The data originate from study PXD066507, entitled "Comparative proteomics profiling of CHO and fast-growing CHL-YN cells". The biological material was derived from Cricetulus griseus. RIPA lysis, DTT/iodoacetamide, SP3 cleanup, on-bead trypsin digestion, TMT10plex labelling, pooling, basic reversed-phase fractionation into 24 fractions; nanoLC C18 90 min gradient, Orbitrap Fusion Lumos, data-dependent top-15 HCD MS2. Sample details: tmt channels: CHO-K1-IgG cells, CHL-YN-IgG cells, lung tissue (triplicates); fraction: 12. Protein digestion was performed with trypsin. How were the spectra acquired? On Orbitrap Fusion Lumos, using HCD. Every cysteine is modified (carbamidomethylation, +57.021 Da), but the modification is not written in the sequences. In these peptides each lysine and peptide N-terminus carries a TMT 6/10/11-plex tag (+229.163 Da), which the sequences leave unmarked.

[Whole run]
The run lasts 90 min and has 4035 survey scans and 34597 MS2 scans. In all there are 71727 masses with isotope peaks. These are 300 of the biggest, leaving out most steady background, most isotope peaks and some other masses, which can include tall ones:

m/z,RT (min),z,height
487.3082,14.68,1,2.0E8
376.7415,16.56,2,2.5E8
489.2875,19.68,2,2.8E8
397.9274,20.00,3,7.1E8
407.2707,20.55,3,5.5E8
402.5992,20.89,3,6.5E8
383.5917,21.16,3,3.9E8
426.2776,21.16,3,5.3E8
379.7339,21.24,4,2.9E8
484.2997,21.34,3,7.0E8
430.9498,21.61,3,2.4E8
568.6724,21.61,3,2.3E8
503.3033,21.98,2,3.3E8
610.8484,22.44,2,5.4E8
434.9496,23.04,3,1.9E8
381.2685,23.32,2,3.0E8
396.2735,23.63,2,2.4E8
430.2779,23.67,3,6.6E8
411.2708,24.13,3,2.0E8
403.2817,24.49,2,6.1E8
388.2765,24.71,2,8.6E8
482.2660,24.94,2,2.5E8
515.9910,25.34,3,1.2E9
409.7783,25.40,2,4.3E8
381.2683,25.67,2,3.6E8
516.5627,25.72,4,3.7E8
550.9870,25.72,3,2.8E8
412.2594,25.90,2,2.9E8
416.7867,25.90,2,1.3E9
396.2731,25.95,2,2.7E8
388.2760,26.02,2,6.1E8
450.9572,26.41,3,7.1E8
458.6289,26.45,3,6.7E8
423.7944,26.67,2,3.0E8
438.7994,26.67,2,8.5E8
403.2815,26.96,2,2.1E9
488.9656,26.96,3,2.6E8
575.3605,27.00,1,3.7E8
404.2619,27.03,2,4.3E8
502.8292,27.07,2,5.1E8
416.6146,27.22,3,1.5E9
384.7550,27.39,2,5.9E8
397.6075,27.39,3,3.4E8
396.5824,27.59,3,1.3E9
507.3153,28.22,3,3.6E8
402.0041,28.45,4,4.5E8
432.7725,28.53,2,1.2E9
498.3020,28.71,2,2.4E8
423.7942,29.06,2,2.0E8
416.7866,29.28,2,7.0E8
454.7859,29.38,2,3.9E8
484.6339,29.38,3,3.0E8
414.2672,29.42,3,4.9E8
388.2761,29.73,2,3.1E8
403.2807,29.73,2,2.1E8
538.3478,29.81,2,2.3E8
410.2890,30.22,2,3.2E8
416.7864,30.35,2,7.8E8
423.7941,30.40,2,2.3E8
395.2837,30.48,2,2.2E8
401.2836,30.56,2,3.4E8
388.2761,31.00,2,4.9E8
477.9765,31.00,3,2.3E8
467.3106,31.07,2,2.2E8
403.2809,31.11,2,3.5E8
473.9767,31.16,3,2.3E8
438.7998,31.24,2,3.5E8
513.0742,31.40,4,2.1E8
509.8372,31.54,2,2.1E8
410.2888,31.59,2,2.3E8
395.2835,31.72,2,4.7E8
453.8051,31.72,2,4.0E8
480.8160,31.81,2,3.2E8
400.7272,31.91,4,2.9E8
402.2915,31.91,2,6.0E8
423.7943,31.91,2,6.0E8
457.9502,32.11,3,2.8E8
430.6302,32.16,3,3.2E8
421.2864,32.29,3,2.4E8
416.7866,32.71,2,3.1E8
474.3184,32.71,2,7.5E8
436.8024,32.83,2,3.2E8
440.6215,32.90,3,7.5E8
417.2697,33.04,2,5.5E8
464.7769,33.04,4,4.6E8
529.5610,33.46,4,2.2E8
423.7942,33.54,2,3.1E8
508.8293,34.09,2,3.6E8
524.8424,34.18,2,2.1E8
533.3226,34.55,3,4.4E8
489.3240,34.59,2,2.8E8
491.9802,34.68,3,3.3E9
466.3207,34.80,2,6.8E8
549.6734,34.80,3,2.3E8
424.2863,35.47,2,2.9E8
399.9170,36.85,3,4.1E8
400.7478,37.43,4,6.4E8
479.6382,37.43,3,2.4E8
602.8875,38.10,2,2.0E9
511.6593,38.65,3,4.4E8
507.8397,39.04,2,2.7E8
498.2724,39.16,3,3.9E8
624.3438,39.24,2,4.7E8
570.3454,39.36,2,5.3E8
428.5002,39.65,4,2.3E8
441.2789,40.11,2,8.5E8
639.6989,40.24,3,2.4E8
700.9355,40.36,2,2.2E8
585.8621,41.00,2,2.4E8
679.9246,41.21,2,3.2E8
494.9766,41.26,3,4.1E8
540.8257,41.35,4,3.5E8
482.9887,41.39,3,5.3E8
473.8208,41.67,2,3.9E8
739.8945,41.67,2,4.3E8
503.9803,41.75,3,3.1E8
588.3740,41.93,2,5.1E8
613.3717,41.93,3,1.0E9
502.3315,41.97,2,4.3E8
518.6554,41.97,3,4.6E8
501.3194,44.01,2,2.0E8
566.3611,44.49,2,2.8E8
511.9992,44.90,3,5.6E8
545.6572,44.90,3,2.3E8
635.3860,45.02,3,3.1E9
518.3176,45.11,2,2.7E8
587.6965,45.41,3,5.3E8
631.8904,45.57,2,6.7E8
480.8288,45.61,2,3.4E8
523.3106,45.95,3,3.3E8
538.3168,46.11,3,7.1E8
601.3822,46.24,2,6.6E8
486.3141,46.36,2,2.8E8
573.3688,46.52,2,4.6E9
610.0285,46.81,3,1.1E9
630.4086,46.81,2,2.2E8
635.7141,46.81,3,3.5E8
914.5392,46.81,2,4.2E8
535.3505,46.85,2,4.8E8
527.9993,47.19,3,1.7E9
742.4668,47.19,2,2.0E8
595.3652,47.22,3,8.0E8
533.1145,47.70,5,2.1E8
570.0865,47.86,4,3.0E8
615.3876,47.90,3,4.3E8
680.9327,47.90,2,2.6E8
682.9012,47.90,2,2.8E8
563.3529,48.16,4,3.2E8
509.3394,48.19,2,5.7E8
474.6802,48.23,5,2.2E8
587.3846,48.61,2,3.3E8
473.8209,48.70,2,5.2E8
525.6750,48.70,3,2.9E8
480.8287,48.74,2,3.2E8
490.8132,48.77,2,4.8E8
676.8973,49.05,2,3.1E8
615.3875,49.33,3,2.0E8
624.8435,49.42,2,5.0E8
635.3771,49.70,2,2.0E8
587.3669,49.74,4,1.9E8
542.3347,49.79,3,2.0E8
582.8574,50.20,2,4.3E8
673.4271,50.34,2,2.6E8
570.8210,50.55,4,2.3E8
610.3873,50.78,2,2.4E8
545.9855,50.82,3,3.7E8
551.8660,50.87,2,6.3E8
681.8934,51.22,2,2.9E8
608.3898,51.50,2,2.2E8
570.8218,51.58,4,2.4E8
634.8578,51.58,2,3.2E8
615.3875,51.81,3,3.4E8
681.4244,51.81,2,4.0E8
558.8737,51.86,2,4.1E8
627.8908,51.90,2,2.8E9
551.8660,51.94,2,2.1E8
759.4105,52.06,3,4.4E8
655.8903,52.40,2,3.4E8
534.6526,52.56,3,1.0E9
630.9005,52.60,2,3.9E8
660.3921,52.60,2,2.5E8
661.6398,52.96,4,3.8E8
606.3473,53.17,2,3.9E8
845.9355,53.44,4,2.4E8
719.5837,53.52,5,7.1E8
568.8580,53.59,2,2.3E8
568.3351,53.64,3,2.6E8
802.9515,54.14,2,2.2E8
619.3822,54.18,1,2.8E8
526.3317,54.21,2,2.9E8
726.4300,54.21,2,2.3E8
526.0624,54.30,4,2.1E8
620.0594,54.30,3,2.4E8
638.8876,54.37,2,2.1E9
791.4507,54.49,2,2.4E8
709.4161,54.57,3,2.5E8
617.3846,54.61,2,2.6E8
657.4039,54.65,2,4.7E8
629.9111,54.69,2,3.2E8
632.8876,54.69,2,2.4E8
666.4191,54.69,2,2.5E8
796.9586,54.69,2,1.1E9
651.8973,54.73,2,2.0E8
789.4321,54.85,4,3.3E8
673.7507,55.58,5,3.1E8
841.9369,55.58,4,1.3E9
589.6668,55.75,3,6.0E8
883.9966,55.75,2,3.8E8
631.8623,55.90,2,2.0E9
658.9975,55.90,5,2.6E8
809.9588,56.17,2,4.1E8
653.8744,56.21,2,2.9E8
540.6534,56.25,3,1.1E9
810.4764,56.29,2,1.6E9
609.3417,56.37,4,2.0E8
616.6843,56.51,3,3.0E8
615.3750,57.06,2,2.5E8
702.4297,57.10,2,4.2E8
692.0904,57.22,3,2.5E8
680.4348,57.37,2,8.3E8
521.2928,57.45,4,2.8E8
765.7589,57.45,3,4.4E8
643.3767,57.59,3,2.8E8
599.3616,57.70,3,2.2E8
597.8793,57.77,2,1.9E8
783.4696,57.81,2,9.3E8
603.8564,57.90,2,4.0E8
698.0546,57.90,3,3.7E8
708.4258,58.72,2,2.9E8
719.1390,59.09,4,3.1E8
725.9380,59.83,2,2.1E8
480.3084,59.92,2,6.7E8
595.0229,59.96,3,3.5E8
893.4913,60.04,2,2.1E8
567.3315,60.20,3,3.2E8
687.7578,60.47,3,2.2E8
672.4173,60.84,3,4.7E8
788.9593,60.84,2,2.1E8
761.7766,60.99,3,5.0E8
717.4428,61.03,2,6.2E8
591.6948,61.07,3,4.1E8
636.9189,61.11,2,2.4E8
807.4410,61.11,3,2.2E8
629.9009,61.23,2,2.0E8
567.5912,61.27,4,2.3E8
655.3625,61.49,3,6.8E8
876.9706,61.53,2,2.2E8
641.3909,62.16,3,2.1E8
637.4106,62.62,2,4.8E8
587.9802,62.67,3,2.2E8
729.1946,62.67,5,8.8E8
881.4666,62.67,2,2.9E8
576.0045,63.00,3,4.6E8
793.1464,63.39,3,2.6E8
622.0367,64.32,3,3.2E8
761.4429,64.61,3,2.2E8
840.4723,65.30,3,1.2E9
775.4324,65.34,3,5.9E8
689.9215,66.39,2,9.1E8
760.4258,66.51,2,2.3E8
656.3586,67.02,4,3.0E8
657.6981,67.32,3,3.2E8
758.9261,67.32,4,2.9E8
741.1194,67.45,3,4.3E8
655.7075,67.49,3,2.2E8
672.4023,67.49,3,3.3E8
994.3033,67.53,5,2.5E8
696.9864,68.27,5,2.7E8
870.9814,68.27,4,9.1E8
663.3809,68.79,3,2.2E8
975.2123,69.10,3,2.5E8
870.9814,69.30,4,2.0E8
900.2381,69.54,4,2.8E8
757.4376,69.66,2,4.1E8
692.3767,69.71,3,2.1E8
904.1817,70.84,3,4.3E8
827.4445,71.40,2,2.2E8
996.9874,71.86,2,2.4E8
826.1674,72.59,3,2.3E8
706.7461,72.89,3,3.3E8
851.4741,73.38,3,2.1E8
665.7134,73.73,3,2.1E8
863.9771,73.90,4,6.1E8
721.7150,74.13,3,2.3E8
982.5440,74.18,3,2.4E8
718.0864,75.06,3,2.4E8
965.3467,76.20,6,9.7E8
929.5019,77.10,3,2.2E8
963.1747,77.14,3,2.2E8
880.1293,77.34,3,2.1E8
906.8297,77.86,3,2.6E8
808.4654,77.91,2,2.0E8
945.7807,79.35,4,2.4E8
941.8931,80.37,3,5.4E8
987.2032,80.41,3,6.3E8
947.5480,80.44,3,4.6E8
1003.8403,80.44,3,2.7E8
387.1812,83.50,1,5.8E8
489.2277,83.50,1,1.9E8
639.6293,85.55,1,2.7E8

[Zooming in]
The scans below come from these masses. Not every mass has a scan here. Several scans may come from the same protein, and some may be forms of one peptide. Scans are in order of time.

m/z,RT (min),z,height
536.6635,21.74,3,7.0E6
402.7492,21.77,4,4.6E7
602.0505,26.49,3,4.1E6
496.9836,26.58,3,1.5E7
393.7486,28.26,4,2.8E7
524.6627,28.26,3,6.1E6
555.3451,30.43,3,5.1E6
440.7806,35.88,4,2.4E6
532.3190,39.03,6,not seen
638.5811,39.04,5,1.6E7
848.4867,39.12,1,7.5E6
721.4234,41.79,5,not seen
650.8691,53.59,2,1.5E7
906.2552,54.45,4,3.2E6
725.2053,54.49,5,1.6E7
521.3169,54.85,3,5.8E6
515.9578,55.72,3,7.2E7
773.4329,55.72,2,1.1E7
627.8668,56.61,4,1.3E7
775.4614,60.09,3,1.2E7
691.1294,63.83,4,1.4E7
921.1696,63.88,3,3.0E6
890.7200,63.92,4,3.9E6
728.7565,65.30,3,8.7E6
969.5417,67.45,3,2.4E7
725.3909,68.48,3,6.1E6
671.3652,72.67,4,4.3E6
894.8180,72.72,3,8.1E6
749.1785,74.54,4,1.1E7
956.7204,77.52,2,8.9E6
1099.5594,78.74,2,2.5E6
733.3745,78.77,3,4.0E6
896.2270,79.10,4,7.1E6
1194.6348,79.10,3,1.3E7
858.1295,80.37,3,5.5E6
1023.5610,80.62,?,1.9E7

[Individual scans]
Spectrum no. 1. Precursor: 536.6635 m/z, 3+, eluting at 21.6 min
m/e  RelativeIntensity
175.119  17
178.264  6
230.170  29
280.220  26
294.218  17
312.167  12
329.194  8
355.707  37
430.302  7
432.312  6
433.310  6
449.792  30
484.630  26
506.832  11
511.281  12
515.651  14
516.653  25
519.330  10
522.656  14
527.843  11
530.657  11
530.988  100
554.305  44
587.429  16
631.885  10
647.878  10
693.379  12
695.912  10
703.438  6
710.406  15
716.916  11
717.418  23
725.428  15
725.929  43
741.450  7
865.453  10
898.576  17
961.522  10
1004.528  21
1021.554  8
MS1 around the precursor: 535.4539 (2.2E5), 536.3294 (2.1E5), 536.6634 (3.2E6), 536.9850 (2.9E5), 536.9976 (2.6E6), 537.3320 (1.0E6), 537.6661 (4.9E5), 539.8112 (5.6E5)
Sequence: KPVDRPQPGR - very high
Identified fragments: 175.119 y1; 329.194 y3; 554.305 y5; 710.406 y6; 355.707 y6++; 1021.554 y9; 511.281 y9++; 587.429 b1; 294.218 b1++; 898.576 b4; 449.792 b4++; 527.843 b5++; 312.167 y3-NH3; 693.379 y6-NH3; 1004.528 y9-NH3; 519.330 b5-NH3++; 631.885 b7-NH3++; 530.657 prec-H2O+++; 530.988 prec-NH3+++; 230.170 whole tag

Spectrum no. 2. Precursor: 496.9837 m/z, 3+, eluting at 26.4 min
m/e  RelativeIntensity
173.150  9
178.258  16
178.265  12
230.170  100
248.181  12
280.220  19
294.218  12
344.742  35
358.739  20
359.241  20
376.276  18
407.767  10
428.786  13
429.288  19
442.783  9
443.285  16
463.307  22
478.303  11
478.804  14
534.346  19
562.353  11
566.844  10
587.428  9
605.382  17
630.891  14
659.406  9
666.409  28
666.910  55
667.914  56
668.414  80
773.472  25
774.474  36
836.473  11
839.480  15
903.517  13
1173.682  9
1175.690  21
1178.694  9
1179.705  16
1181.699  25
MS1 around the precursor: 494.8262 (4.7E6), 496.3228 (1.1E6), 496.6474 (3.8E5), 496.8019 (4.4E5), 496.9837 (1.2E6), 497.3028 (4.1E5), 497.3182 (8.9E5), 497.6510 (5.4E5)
Sequence: KEPAAASK - very high
Identified fragments: 376.276 y1; 463.307 y2; 534.346 y3; 605.382 y4; 773.472 y6; 587.428 b1; 294.218 b1++; 358.739 b2++; 442.783 b4++; 478.303 b5++; 230.170 whole tag

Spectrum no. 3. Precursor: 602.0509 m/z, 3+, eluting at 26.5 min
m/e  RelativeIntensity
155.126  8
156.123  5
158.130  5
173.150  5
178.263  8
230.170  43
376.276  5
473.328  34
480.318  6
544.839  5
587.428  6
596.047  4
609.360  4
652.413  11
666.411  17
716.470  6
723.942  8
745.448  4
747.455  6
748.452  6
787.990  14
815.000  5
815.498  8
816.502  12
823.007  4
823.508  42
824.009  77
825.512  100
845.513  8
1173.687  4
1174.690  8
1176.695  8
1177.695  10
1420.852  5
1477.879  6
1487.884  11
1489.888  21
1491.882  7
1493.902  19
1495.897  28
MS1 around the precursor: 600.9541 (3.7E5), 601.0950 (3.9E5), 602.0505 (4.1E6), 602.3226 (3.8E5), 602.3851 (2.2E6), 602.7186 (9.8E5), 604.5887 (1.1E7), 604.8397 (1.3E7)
Sequence: KEEKEPK - very high
Identified fragments: 376.276 y1; 473.328 y2; 480.318 y4++; 544.839 y5++; 609.360 y6++; 587.428 b1; 716.470 b2; 845.513 b3; 666.411 b5++; 596.047 prec-H2O+++; 230.170 whole tag

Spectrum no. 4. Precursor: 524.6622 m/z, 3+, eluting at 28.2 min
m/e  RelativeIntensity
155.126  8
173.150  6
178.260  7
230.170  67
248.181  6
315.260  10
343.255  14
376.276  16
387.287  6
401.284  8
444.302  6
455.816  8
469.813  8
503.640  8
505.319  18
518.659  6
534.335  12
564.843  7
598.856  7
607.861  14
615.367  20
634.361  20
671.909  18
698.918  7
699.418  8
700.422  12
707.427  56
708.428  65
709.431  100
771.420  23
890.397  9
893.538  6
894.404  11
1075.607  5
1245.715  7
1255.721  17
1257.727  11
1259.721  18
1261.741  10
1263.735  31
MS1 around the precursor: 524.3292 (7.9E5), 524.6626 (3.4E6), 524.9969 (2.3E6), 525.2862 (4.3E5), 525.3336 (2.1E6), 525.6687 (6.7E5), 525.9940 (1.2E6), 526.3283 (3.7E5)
Sequence: LTKHEEK - very high
Identified fragments: 376.276 y1; 505.319 y2; 634.361 y3; 771.420 y4; 564.843 y5++; 615.367 y6++; 343.255 b1; 444.302 b2; 401.284 b3++; 469.813 b4++; 534.335 b5++; 598.856 b6++; 315.260 a1; 518.659 prec-H2O+++; 230.170 whole tag

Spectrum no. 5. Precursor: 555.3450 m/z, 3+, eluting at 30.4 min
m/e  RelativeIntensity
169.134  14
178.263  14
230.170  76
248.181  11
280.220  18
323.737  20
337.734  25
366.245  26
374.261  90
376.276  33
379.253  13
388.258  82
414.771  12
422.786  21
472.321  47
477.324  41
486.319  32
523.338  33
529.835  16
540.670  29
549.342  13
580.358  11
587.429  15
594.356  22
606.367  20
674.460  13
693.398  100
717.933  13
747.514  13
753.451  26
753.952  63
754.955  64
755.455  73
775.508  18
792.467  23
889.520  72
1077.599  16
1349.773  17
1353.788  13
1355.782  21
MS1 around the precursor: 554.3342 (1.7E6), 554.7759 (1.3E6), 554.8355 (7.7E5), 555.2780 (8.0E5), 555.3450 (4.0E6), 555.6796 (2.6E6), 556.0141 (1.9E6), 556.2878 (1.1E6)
Sequence: KSTPVSETK - very high
Identified fragments: 376.276 y1; 477.324 y2; 606.367 y3; 693.398 y4; 792.467 y5; 889.520 y6; 1077.599 y8; 587.429 b1; 674.460 b2; 337.734 b2++; 775.508 b3; 388.258 b3++; 486.319 b5++; 529.835 b6++; 594.356 b7++; 379.253 b3-H2O++; 747.514 a3; 549.342 prec-H2O+++; 230.170 whole tag

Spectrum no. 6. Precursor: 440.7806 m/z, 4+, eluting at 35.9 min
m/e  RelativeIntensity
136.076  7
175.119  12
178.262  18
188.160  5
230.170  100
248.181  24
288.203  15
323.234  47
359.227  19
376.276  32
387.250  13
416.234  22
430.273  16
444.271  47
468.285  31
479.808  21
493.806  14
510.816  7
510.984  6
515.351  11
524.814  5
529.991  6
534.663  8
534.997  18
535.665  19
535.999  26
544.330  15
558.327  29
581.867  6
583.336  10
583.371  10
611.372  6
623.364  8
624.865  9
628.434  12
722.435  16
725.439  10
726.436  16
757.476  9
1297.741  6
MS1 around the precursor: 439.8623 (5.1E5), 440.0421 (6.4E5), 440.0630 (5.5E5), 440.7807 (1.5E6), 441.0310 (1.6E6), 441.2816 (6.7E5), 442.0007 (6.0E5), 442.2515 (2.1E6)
Sequence: ADKNVELRK - very high
Identified fragments: 376.276 y1; 323.234 y3++; 416.234 b2; 387.250 b3++; 444.271 b4++; 493.806 b5++; 558.327 b6++; 515.351 y2-NH3; 628.434 y3-NH3; 757.476 y4-NH3; 230.170 whole tag

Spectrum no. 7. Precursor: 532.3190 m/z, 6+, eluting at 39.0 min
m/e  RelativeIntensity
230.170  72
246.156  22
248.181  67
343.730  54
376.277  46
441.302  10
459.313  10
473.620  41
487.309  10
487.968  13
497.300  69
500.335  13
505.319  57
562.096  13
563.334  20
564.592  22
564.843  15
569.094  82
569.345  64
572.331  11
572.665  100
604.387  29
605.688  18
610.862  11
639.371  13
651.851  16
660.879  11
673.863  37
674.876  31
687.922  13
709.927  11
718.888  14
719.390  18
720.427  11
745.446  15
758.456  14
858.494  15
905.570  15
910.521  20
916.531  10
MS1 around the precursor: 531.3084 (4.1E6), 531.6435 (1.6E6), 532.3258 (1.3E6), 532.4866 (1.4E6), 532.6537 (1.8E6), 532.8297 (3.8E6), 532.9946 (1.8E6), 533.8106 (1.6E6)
Sequence: KESKEEAPEVTKPSQVEK - very high
Identified fragments: 376.277 y1; 505.319 y2; 604.387 y3; 916.531 y6; 687.922 y8++; 709.927 b6++; 473.620 b6+++; 745.446 b7++; 497.300 b7+++; 858.494 b9++; 572.665 b9+++; 605.688 b10+++; 639.371 b11+++; 758.456 b12+++; 487.309 y2-H2O; 441.302 internal TK-H2O; 459.313 internal TK; 230.170 whole tag

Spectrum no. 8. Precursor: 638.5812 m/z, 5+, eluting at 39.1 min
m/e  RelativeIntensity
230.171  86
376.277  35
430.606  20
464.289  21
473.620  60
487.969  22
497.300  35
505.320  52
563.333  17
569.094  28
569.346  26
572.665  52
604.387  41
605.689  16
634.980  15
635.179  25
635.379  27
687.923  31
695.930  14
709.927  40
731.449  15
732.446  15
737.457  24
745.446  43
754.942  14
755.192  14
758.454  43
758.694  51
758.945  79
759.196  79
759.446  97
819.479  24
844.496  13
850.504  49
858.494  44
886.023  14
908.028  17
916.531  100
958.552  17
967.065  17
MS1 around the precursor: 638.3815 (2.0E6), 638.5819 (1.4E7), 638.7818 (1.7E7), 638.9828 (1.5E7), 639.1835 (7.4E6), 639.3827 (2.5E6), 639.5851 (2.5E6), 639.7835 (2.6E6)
The same neutral mass as scan 7, in a different charge state and at about the same time. The peaks in common include that scan's b9+++, b10+++, b12+++, y1, y2, y3, y6 and y8++.
Sequence: KESKEEAPEVTKPSQVEK - very high
Identified fragments: 376.277 y1; 505.320 y2; 604.387 y3; 732.446 y4; 819.479 y5; 916.531 y6; 687.923 y8++; 737.457 y9++; 850.504 y11++; 886.023 y12++; 430.606 b5+++; 709.927 b6++; 473.620 b6+++; 745.446 b7++; 497.300 b7+++; 858.494 b9++; 572.665 b9+++; 908.028 b10++; 605.689 b10+++; 958.552 b11++; 758.454 b12+++; 634.980 prec-H2O^5; 635.179 prec-NH3^5; 230.171 whole tag; 635.379 prec-NH3^5 iso1

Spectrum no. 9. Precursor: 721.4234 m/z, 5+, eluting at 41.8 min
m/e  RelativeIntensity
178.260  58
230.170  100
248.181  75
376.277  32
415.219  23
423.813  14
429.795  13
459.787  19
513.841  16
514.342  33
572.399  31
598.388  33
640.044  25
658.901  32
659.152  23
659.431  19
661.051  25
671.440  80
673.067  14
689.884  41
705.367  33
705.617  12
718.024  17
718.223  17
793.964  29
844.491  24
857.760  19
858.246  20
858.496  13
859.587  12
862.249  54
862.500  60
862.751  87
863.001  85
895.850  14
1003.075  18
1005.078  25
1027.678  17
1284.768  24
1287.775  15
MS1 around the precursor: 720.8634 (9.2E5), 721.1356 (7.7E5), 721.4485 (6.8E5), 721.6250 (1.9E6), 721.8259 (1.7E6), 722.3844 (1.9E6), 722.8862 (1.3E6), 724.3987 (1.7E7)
Sequence: TETKPSVTEKEVPSKEEQSPVK - high
Identified fragments: 376.277 y1; 572.399 y3; 659.431 y4; 793.964 y10++; 895.850 y18+++; 459.787 b4++; 640.044 b11+++; 673.067 b12+++; 1284.768 b8-H2O; 718.024 prec-NH3^5; 230.170 whole tag; 718.223 prec-NH3^5 iso1

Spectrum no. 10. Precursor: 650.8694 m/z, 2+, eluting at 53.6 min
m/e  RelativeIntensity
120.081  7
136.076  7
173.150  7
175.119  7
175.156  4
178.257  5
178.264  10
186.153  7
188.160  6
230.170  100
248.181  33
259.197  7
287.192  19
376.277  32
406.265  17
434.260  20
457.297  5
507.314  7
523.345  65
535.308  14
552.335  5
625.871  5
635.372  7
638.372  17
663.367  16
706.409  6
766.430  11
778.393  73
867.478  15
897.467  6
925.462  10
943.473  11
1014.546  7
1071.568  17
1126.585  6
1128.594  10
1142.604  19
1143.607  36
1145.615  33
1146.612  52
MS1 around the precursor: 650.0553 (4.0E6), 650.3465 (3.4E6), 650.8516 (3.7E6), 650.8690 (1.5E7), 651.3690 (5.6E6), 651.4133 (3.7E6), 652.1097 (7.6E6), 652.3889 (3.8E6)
Sequence: GFTQDFK - very high
Identified fragments: 376.277 y1; 523.345 y2; 638.372 y3; 766.430 y4; 867.478 y5; 1014.546 y6; 287.192 b1; 434.260 b2; 535.308 b3; 663.367 b4; 778.393 b5; 925.462 b6; 259.197 a1; 406.265 a2; 507.314 a3; 635.372 a4; 897.467 a6; 120.081 immonium F; 230.170 whole tag

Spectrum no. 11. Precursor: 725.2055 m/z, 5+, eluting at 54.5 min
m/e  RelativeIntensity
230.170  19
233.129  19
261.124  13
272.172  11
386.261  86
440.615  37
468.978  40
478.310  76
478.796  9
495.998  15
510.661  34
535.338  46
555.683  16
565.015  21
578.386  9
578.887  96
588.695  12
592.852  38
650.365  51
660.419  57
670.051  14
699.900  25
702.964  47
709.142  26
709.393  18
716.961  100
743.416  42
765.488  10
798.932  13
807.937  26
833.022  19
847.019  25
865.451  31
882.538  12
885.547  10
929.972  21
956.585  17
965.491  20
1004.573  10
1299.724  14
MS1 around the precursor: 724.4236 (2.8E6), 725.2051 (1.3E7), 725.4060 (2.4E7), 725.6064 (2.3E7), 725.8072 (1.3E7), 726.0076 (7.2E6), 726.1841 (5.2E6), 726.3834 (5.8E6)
Sequence: KKPDYLPYAEDESVDDLAQQKPR - very high
Identified fragments: 272.172 y2; 885.547 y5; 956.585 y6; 478.796 y6++; 535.338 y7++; 592.852 y8++; 1299.724 y9; 650.365 y9++; 699.900 y10++; 743.416 y11++; 807.937 y12++; 865.451 y13++; 929.972 y14++; 965.491 y15++; 578.887 b4++; 386.261 b4+++; 660.419 b5++; 440.615 b5+++; 716.961 b6++; 478.310 b6+++; 765.488 b7++; 510.661 b7+++; 847.019 b8++; 565.015 b8+++; 882.538 b9++; 588.695 b9+++; 1004.573 b11++; 670.051 b11+++; 798.932 y12-H2O++; 233.129 internal PY-CO; 261.124 internal PY; 230.170 whole tag

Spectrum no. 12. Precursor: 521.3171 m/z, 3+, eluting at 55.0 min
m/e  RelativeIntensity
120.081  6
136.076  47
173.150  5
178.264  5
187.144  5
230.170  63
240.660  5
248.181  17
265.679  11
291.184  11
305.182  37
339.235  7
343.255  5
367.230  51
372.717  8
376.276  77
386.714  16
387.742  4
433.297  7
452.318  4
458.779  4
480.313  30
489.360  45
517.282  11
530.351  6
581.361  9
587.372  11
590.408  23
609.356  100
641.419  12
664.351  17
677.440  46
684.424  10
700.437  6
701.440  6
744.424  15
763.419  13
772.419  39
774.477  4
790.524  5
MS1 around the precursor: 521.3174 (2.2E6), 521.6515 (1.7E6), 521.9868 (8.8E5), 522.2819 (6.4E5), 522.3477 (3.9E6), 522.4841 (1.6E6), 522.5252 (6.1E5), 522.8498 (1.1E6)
Sequence: HLEYLSTLK - very high
Identified fragments: 376.276 y1; 489.360 y2; 590.408 y3; 677.440 y4; 790.524 y5; 367.230 b1; 480.313 b2; 240.660 b2++; 609.356 b3; 305.182 b3++; 772.419 b4; 386.714 b4++; 339.235 a1; 452.318 a2; 581.361 a3; 744.424 a4; 136.076 immonium Y; 230.170 whole tag

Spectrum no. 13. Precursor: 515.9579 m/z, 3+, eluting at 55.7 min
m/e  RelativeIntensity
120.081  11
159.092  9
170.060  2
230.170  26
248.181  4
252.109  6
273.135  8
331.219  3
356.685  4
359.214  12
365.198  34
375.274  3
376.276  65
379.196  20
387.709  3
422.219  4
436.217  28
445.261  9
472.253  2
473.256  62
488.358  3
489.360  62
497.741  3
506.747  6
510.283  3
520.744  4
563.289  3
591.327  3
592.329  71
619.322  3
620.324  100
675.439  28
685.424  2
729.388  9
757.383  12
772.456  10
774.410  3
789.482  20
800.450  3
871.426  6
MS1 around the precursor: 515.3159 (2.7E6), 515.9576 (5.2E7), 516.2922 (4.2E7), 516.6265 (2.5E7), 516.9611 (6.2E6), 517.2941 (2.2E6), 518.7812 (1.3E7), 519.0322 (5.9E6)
Sequence: ENFHNWLK - very high
Identified fragments: 376.276 y1; 489.360 y2; 675.439 y3; 789.482 y4; 359.214 b1; 473.256 b2; 620.324 b3; 757.383 b4; 379.196 b4++; 871.426 b5; 436.217 b5++; 772.456 y4-NH3; 520.744 b6-NH3++; 331.219 a1; 445.261 a2; 592.329 a3; 729.388 a4; 510.283 prec-NH3+++; 252.109 internal HN; 120.081 immonium F; 159.092 immonium W; 230.170 whole tag

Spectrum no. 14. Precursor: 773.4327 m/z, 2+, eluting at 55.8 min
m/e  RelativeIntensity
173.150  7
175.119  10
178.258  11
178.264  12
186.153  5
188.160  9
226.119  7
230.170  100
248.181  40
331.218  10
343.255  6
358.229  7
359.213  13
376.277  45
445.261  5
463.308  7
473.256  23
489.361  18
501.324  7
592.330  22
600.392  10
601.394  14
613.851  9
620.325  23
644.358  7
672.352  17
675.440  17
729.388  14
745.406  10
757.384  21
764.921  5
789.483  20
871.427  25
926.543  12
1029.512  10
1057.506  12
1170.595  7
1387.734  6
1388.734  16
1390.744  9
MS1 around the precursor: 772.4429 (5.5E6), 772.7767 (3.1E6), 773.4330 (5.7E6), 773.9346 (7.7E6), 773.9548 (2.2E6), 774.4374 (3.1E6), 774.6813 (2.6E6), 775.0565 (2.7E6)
The same neutral mass as scan 13, at another charge and at about the same time. Recurring here: that scan's b2, b3, b4, b5, y1, y2, y3 and y4.
Sequence: ENFHNWLK - very high
Identified fragments: 376.277 y1; 489.361 y2; 675.440 y3; 789.483 y4; 926.543 y5; 359.213 b1; 473.256 b2; 620.325 b3; 757.384 b4; 871.427 b5; 1057.506 b6; 1170.595 b7; 331.218 a1; 445.261 a2; 592.330 a3; 729.388 a4; 1029.512 a6; 764.921 prec-NH3++; 230.170 whole tag

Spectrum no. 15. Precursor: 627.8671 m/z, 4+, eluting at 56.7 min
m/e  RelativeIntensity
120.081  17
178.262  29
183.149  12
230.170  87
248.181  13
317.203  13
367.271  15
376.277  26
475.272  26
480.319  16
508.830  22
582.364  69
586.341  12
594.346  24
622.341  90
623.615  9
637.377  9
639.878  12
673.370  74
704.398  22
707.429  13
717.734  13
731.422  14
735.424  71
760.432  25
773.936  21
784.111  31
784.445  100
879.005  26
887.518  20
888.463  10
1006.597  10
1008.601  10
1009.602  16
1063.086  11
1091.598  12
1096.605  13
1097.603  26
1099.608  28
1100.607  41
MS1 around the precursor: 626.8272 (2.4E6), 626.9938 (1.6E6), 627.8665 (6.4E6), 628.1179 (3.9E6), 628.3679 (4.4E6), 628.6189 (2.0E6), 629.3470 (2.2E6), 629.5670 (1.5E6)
Sequence: STGFIPIREDFGPEKK - very high
Identified fragments: 376.277 y1; 367.271 y2++; 480.319 y4++; 508.830 y5++; 582.364 y6++; 639.878 y7++; 704.398 y8++; 887.518 y11++; 731.422 y15+++; 317.203 b1; 475.272 b3; 622.341 b4; 735.424 b5; 673.370 b10++; 888.463 b14++; 773.936 y9-NH3++; 879.005 y11-NH3++; 594.346 a4; 707.429 a5; 623.615 prec-NH3++++; 120.081 immonium F; 230.170 whole tag

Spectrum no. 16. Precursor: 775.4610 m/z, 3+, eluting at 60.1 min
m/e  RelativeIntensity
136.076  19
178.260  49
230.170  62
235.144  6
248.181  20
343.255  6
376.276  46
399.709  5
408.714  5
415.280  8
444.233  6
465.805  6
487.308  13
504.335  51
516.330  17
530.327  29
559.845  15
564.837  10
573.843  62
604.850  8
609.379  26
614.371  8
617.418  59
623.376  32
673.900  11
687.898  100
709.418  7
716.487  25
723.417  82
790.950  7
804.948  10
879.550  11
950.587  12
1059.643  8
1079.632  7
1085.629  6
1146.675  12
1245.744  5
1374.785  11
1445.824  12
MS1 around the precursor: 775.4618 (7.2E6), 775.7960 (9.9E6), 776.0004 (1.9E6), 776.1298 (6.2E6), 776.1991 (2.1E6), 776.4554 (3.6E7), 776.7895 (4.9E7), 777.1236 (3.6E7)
Sequence: LKETESVEAYVIQK - very high
Identified fragments: 376.276 y1; 504.335 y2; 617.418 y3; 716.487 y4; 879.550 y5; 950.587 y6; 1079.632 y7; 343.255 b1; 415.280 b3++; 465.805 b4++; 1059.643 b5; 530.327 b5++; 1146.675 b6; 573.843 b6++; 1245.744 b7; 623.376 b7++; 1374.785 b8; 687.898 b8++; 1445.824 b9; 723.417 b9++; 804.948 b10++; 487.308 y2-NH3; 564.837 b6-H2O++; 614.371 b7-H2O++; 136.076 immonium Y; 230.170 whole tag

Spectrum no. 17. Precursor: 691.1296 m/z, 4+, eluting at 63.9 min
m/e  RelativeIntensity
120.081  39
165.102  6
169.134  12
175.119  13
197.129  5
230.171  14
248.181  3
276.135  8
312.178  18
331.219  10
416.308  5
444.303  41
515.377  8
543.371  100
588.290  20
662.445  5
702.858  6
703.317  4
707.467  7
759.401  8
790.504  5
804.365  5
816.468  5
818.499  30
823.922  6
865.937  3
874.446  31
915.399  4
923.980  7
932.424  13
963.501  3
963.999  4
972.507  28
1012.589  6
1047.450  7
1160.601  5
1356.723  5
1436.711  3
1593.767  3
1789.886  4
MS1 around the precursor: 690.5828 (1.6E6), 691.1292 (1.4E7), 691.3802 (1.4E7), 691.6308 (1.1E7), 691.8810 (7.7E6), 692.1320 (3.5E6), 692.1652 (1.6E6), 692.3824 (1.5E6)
Sequence: TLVFQPVTELKDQTDFEHR - very high
Identified fragments: 175.119 y1; 312.178 y2; 588.290 y4; 703.317 y5; 804.365 y6; 932.424 y7; 1047.450 y8; 702.858 y9++; 759.401 y10++; 823.922 y11++; 874.446 y12++; 923.980 y13++; 972.507 y14++; 331.219 b1; 444.303 b2; 543.371 b3; 818.499 b5; 915.399 y7-NH3; 865.937 y12-NH3++; 963.501 y14-H2O++; 963.999 y14-NH3++; 416.308 a2; 515.377 a3; 790.504 a5; 169.134 internal PV-CO; 197.129 internal PV; 276.135 internal FQ; 120.081 immonium F; 230.171 whole tag

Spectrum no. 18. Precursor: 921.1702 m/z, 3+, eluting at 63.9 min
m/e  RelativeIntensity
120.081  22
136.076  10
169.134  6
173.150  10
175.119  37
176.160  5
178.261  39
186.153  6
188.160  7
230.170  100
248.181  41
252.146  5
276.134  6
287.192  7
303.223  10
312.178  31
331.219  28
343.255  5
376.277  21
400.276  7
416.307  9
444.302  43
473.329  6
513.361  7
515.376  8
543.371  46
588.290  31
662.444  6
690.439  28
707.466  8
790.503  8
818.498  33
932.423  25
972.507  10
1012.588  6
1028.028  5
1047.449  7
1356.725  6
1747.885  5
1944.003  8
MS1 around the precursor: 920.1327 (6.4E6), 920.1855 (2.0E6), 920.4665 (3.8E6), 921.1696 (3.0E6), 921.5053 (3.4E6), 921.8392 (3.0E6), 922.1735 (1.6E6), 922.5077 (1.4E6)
Same neutral mass as scan 17, in a different charge state and at about the same time. Shared peaks include that scan's b3, b5, y1, y2, y4, y7, y8 and y14++.
Sequence: TLVFQPVTELKDQTDFEHR - very high
Identified fragments: 175.119 y1; 312.178 y2; 588.290 y4; 932.423 y7; 1047.449 y8; 1747.885 y12; 1944.003 y14; 972.507 y14++; 331.219 b1; 444.302 b2; 543.371 b3; 690.439 b4; 818.498 b5; 1028.028 y15-NH3++; 303.223 a1; 416.307 a2; 515.376 a3; 662.444 a4; 790.503 a5; 276.134 internal FQ; 120.081 immonium F; 230.170 whole tag

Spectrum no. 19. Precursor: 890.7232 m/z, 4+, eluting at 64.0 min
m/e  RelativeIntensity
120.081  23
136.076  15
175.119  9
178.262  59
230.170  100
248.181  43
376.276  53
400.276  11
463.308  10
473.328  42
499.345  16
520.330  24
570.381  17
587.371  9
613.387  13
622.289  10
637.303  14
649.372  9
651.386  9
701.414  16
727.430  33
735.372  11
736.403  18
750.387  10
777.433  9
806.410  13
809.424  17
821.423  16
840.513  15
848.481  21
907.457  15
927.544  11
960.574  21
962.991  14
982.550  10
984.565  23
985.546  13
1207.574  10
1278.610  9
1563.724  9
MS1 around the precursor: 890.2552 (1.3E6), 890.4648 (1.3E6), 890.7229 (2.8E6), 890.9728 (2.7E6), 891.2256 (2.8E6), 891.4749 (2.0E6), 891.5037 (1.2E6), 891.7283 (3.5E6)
Sequence: YESSLYSQEYSKPIVASFNGLSEGSK at M+2 - low
Identified fragments: 376.276 y1; 463.308 y2; 520.330 y3; 649.372 y4; 736.403 y5; 809.424 b5; 120.081 immonium F; 136.076 immonium Y; 230.170 whole tag

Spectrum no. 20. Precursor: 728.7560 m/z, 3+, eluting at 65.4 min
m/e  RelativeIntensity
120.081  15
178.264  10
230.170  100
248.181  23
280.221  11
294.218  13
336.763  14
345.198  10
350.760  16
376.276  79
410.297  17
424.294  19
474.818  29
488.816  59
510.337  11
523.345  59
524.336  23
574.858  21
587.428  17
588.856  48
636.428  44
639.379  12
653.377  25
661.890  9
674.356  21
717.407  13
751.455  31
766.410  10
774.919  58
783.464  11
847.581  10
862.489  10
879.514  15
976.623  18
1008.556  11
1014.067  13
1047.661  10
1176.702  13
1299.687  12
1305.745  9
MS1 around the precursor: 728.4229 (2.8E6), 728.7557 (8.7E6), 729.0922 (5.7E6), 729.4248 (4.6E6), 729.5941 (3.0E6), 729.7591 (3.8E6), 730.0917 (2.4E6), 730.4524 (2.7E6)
Sequence: KLFEAEEQDLFK - very high
Identified fragments: 376.276 y1; 523.345 y2; 636.428 y3; 751.455 y4; 879.514 y5; 1008.556 y6; 587.428 b1; 294.218 b1++; 350.760 b2++; 847.581 b3; 424.294 b3++; 976.623 b4; 488.816 b4++; 1047.661 b5; 524.336 b5++; 1176.702 b6; 588.856 b6++; 1305.745 b7; 653.377 b7++; 717.407 b8++; 774.919 b9++; 862.489 y5-NH3; 766.410 b9-NH3++; 120.081 immonium F; 230.170 whole tag

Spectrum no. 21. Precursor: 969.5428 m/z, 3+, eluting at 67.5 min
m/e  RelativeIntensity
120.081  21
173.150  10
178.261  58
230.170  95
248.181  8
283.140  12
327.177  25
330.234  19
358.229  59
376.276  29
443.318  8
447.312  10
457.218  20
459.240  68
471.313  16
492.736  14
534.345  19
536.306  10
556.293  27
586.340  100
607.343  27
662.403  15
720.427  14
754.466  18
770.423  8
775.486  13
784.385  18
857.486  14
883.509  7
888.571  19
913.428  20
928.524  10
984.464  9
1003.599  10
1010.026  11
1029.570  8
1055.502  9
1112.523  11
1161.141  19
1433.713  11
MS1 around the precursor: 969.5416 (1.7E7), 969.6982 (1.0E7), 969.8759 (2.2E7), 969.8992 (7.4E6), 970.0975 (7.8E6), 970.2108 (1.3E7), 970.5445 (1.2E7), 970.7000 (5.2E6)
Sequence: QIDPSLGSQEDFKDLLQSAK - very high
Identified fragments: 376.276 y1; 447.312 y2; 534.345 y3; 662.403 y4; 775.486 y5; 888.571 y6; 1003.599 y7; 754.466 y9++; 1161.141 y17++; 358.229 b1; 471.313 b2; 586.340 b3; 770.423 b5; 883.509 b6; 1010.026 b14++; 330.234 a1; 443.318 a2; 120.081 immonium F; 230.170 whole tag

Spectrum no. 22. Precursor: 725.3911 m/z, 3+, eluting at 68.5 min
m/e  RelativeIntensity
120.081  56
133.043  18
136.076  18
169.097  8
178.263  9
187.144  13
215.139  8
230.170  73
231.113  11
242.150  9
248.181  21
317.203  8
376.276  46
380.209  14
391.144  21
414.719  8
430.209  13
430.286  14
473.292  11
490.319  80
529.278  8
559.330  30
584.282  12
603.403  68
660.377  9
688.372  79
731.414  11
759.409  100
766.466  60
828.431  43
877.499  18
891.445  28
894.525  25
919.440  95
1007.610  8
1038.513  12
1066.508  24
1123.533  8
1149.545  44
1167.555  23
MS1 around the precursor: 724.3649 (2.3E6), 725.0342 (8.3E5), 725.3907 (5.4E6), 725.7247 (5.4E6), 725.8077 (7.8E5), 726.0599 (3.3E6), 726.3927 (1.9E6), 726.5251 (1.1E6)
Sequence: SIEEACFTLQYLNK - very high
Identified fragments: 376.276 y1; 490.319 y2; 603.403 y3; 766.466 y4; 894.525 y5; 1007.610 y6; 317.203 b1; 430.286 b2; 559.330 b3; 688.372 b4; 759.409 b5; 919.440 b6; 1066.508 b7; 1167.555 b8; 473.292 y2-NH3; 877.499 y5-NH3; 1149.545 b8-H2O; 660.377 a4; 731.414 a5; 891.445 a6; 1038.513 a7; 187.144 internal TL-CO; 215.139 internal TL; 242.150 internal LQ; 120.081 immonium F; 133.043 immonium C(cam); 136.076 immonium Y; 230.170 whole tag

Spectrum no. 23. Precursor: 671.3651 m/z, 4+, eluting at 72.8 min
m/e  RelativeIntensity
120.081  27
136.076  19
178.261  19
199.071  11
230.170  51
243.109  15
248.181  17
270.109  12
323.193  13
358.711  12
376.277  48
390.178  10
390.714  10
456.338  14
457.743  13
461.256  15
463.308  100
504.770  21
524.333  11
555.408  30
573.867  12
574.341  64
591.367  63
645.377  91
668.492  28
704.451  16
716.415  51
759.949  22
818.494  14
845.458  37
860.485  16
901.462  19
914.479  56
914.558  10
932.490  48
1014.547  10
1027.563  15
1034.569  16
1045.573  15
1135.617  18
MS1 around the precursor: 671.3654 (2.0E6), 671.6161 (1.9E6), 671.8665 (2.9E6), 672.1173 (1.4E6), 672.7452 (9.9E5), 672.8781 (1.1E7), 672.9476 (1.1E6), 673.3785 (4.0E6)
Sequence: SGSLAAESIFNQLTSENLQSK - very high
Identified fragments: 376.277 y1; 463.308 y2; 591.367 y3; 704.451 y4; 818.494 y5; 1034.569 y7; 1135.617 y8; 461.256 b3; 574.341 b4; 645.377 b5; 716.415 b6; 845.458 b7; 932.490 b8; 1045.573 b9; 914.479 b8-H2O; 1027.563 b9-H2O; 243.109 internal NQ; 390.178 internal FNQ; 120.081 immonium F; 230.170 whole tag

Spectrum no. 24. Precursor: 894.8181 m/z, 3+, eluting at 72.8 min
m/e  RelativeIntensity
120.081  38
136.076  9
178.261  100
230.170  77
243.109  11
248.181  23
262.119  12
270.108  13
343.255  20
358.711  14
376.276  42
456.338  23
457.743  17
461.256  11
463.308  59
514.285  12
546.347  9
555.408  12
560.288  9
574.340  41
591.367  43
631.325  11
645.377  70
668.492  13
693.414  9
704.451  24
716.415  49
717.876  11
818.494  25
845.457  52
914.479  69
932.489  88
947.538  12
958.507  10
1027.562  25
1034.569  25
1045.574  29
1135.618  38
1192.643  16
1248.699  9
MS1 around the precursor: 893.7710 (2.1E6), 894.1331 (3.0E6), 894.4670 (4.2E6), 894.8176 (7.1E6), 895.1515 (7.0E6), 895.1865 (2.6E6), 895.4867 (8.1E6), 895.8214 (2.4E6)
Same neutral mass as scan 23, in a different charge state and at about the same time. Shared peaks include scan 23's b9, y1, y2, y3, y4, y5, y7 and y8.
Sequence: SGSLAAESIFNQLTSENLQSK - very high
Identified fragments: 376.276 y1; 463.308 y2; 591.367 y3; 704.451 y4; 818.494 y5; 947.538 y6; 1034.569 y7; 1135.618 y8; 1248.699 y9; 461.256 b3; 574.340 b4; 645.377 b5; 716.415 b6; 845.457 b7; 932.489 b8; 1045.574 b9; 1192.643 b10; 914.479 b8-H2O; 1027.562 b9-H2O; 546.347 a4; 243.109 internal NQ; 262.119 internal FN; 120.081 immonium F; 230.170 whole tag

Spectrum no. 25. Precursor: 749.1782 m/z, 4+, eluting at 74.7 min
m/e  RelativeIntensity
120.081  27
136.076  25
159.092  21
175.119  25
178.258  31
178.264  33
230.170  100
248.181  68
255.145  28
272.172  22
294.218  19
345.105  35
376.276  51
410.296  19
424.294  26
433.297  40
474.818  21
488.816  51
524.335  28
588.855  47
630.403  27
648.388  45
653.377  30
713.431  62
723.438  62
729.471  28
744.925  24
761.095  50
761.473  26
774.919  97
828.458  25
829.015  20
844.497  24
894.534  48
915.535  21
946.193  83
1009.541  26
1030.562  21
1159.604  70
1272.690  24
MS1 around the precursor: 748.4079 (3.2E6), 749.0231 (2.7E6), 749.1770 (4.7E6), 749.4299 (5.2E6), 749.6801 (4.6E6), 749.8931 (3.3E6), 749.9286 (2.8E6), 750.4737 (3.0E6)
Against scan 20, the neutral mass is about 809.44 Da heavier. Recurring here: that scan's b1++, b3++, b4++, b5++, b6++, b7++ and b9++.
Sequence: KLFEAEEQDLFKDIQSLPR - very high
Identified fragments: 175.119 y1; 272.172 y2; 713.431 y6; 828.458 y7; 723.438 y10++; 1009.541 y15++; 294.218 b1++; 424.294 b3++; 488.816 b4++; 524.335 b5++; 588.855 b6++; 653.377 b7++; 774.919 b9++; 761.095 b13+++; 255.145 y2-NH3; 744.925 prec-NH3++++; 120.081 immonium F; 230.170 whole tag

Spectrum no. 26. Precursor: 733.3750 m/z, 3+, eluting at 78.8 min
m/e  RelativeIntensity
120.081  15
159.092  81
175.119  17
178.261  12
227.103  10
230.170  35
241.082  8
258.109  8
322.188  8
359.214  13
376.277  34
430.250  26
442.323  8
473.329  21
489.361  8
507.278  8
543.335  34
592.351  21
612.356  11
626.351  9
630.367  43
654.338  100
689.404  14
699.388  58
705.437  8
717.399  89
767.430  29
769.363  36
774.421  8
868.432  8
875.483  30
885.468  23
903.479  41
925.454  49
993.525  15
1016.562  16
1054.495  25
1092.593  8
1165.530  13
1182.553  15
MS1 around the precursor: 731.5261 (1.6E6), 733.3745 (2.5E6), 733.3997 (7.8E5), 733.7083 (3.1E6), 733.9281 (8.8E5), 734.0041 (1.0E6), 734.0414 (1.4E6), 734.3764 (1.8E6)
Sequence: EALSSWLQEGVDGFQFR - very high
Identified fragments: 175.119 y1; 322.188 y2; 654.338 y5; 769.363 y6; 868.432 y7; 925.454 y8; 1054.495 y9; 1182.553 y10; 359.214 b1; 430.250 b2; 543.335 b3; 630.367 b4; 717.399 b5; 903.479 b6; 1016.562 b7; 1165.530 y10-NH3; 612.356 b4-H2O; 699.388 b5-H2O; 885.468 b6-H2O; 689.404 a5; 875.483 a6; 258.109 internal QE; 120.081 immonium F; 159.092 immonium W; 230.170 whole tag

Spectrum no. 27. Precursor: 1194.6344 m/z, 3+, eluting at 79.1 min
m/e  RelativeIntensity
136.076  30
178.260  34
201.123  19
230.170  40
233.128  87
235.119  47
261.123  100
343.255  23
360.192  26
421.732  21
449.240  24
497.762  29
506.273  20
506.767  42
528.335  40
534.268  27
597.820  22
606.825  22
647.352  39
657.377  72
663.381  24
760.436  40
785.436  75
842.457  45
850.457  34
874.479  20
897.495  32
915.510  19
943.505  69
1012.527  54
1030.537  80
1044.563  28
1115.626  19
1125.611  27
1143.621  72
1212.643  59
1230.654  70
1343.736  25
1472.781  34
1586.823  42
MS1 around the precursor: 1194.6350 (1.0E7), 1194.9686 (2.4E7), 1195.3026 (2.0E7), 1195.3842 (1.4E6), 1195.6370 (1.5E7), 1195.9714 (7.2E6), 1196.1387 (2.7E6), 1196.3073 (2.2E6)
Sequence: LGQEQGTSLSLENLYLNPHEGLLLHFPYVA - high
Identified fragments: 449.240 y4; 343.255 b1; 528.335 b3; 657.377 b4; 785.436 b5; 842.457 b6; 943.505 b7; 1030.537 b8; 1143.621 b9; 1230.654 b10; 1343.736 b11; 1472.781 b12; 1586.823 b13; 1012.527 b8-H2O; 1125.611 b9-H2O; 1212.643 b10-H2O; 915.510 a7; 1115.626 a9; 201.123 internal SL; 233.128 internal PY-CO; 235.119 internal PH; 261.123 internal PY; 360.192 internal PYV; 534.268 internal PHEGL; 647.352 internal PHEGLL; 136.076 immonium Y; 230.170 whole tag

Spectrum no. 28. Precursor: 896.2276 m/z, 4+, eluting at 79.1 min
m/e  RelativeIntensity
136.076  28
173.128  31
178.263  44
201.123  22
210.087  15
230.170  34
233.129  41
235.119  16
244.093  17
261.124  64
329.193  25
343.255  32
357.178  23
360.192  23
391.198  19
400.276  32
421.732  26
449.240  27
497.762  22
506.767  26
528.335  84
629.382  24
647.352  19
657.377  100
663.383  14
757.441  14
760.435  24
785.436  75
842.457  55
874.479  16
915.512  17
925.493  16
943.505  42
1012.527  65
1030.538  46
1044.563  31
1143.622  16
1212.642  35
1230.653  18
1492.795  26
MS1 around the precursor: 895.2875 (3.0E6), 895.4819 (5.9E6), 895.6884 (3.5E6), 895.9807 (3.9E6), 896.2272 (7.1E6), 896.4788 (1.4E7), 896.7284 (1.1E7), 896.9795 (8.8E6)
Same neutral mass as scan 27, at another charge and at about the same time. Shared peaks include scan 27's b4, b5, b6, b7, b8, b9, b10 and y4.
Sequence: LGQEQGTSLSLENLYLNPHEGLLLHFPYVA - high
Identified fragments: 449.240 y4; 1492.795 y13; 343.255 b1; 400.276 b2; 528.335 b3; 657.377 b4; 785.436 b5; 842.457 b6; 943.505 b7; 1030.538 b8; 1143.622 b9; 1230.653 b10; 925.493 b7-H2O; 1012.527 b8-H2O; 1212.642 b10-H2O; 629.382 a4; 757.441 a5; 915.512 a7; 173.128 internal SL-CO; 201.123 internal SL; 233.129 internal PY-CO; 235.119 internal PH; 244.093 internal EN; 261.124 internal PY; 357.178 internal LEN; 360.192 internal PYV; 391.198 internal NLY; 647.352 internal PHEGLL; 136.076 immonium Y; 230.170 whole tag

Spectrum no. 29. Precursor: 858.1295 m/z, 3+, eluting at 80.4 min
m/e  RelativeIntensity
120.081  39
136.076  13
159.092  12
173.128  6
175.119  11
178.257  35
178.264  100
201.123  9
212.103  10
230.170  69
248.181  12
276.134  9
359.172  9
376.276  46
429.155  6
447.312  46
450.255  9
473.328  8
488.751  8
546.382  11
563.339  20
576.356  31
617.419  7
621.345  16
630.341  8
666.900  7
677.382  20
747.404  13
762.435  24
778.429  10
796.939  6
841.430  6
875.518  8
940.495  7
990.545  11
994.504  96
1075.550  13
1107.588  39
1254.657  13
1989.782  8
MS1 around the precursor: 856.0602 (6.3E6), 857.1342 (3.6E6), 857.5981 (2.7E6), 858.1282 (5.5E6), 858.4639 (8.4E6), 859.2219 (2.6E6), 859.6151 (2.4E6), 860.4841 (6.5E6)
Sequence: YGINTTDIFQTVDLWEAK - very high
Identified fragments: 376.276 y1; 447.312 y2; 576.356 y3; 762.435 y4; 875.518 y5; 990.545 y6; 450.255 b2; 563.339 b3; 677.382 b4; 778.429 b5; 994.504 b7; 1107.588 b8; 1254.657 b9; 173.128 internal TV-CO; 201.123 internal TV; 276.134 internal FQ; 120.081 immonium F; 136.076 immonium Y; 159.092 immonium W; 230.170 whole tag

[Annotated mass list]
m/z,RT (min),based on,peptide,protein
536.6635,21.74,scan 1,KPVDRPQPGR,Tagln2
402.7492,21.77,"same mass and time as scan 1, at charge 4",KPVDRPQPGR,Tagln2
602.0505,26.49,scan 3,KEEKEPK,Map1b
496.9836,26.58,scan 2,KEPAAASK,Map1b
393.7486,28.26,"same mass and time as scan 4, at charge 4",LTKHEEK,Rpl35
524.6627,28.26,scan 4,LTKHEEK,Rpl35
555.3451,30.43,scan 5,KSTPVSETK,Map1b
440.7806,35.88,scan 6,ADKNVELRK,Sart1
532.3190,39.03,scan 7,KESKEEAPEVTKPSQVEK,Map1b
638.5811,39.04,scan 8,KESKEEAPEVTKPSQVEK,Map1b
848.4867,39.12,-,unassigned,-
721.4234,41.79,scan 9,TETKPSVTEKEVPSKEEQSPVK,Map1b
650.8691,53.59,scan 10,GFTQDFK,Sart1
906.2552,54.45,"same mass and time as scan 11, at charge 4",KKPDYLPYAEDESVDDLAQQKPR,Sart1
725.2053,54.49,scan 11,KKPDYLPYAEDESVDDLAQQKPR,Sart1
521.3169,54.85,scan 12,HLEYLSTLK,Amino acid transporter heavy chain SLC3A2 (A0A8C2QQ95)
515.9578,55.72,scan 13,ENFHNWLK,Tagln2
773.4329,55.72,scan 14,ENFHNWLK,Tagln2
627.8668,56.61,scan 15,STGFIPIREDFGPEKK,Map1b
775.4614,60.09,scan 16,LKETESVEAYVIQK,Map1b
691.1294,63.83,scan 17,TLVFQPVTELKDQTDFEHR,Pfkm
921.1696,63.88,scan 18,TLVFQPVTELKDQTDFEHR,Pfkm
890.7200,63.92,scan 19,YESSLYSQEYSKPIVASFNGLSEGSK at M+2 (uncertain),"Map1b, if the peptide is right"
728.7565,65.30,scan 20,KLFEAEEQDLFK,Ehd1
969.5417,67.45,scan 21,QIDPSLGSQEDFKDLLQSAK,Amino acid transporter heavy chain SLC3A2 (A0A8C2QQ95)
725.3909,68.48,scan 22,SIEEACFTLQYLNK,Map1b
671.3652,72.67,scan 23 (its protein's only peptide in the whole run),SGSLAAESIFNQLTSENLQSK,Etfdh (rests on one peptide)
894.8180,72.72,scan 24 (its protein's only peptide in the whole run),SGSLAAESIFNQLTSENLQSK,Etfdh (rests on one peptide)
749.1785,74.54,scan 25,KLFEAEEQDLFKDIQSLPR,Ehd1
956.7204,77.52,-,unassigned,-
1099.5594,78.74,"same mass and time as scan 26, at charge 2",EALSSWLQEGVDGFQFR,Amino acid transporter heavy chain SLC3A2 (A0A8C2QQ95)
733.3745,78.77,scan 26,EALSSWLQEGVDGFQFR,Amino acid transporter heavy chain SLC3A2 (A0A8C2QQ95)
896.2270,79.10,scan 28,LGQEQGTSLSLENLYLNPHEGLLLHFPYVA,Amino acid transporter heavy chain SLC3A2 (A0A8C2QQ95)
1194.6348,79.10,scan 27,LGQEQGTSLSLENLYLNPHEGLLLHFPYVA,Amino acid transporter heavy chain SLC3A2 (A0A8C2QQ95)
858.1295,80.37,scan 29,YGINTTDIFQTVDLWEAK,Tagln2
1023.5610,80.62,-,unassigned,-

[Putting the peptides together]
- Scans 1, 13, 14 and 29: 3 peptides of Transgelin (Tagln2, G3H7Z2). These scans cover residues 40-57 and 103-120 of its 199 residues.
- Scans 2, 3, 5, 7, 8, 9, 15, 16 and 22: 8 peptides of Microtubule-associated protein 1B isoform X2 (Map1b, A0A9J7GQS9). These scans cover residues 414-427, 596-613, 633-654, 760-766, 778-786, 804-811, 903-916 and 1493-1508 of its 2499 residues. Scan 19 may belong here too.
- Scans 6, 10 and 11: 3 peptides of Squamous cell carcinoma antigen recognized by T cells 1 (Sart1, A0A8C2MUT3). These scans cover residues 300-331 and 700-706 of its 807 residues.
- Scans 12, 21, 26, 27 and 28: 4 peptides of Amino acid transporter heavy chain SLC3A2 (A0A8C2QQ95). These scans cover residues 181-189, 213-232, 267-283 and 543-572 of its 572 residues.
- Scans 20 and 25: 2 peptides of EH domain-containing protein 1 (Ehd1, A0A3L7HW61). These scans cover residues 269-287 of its 534 residues.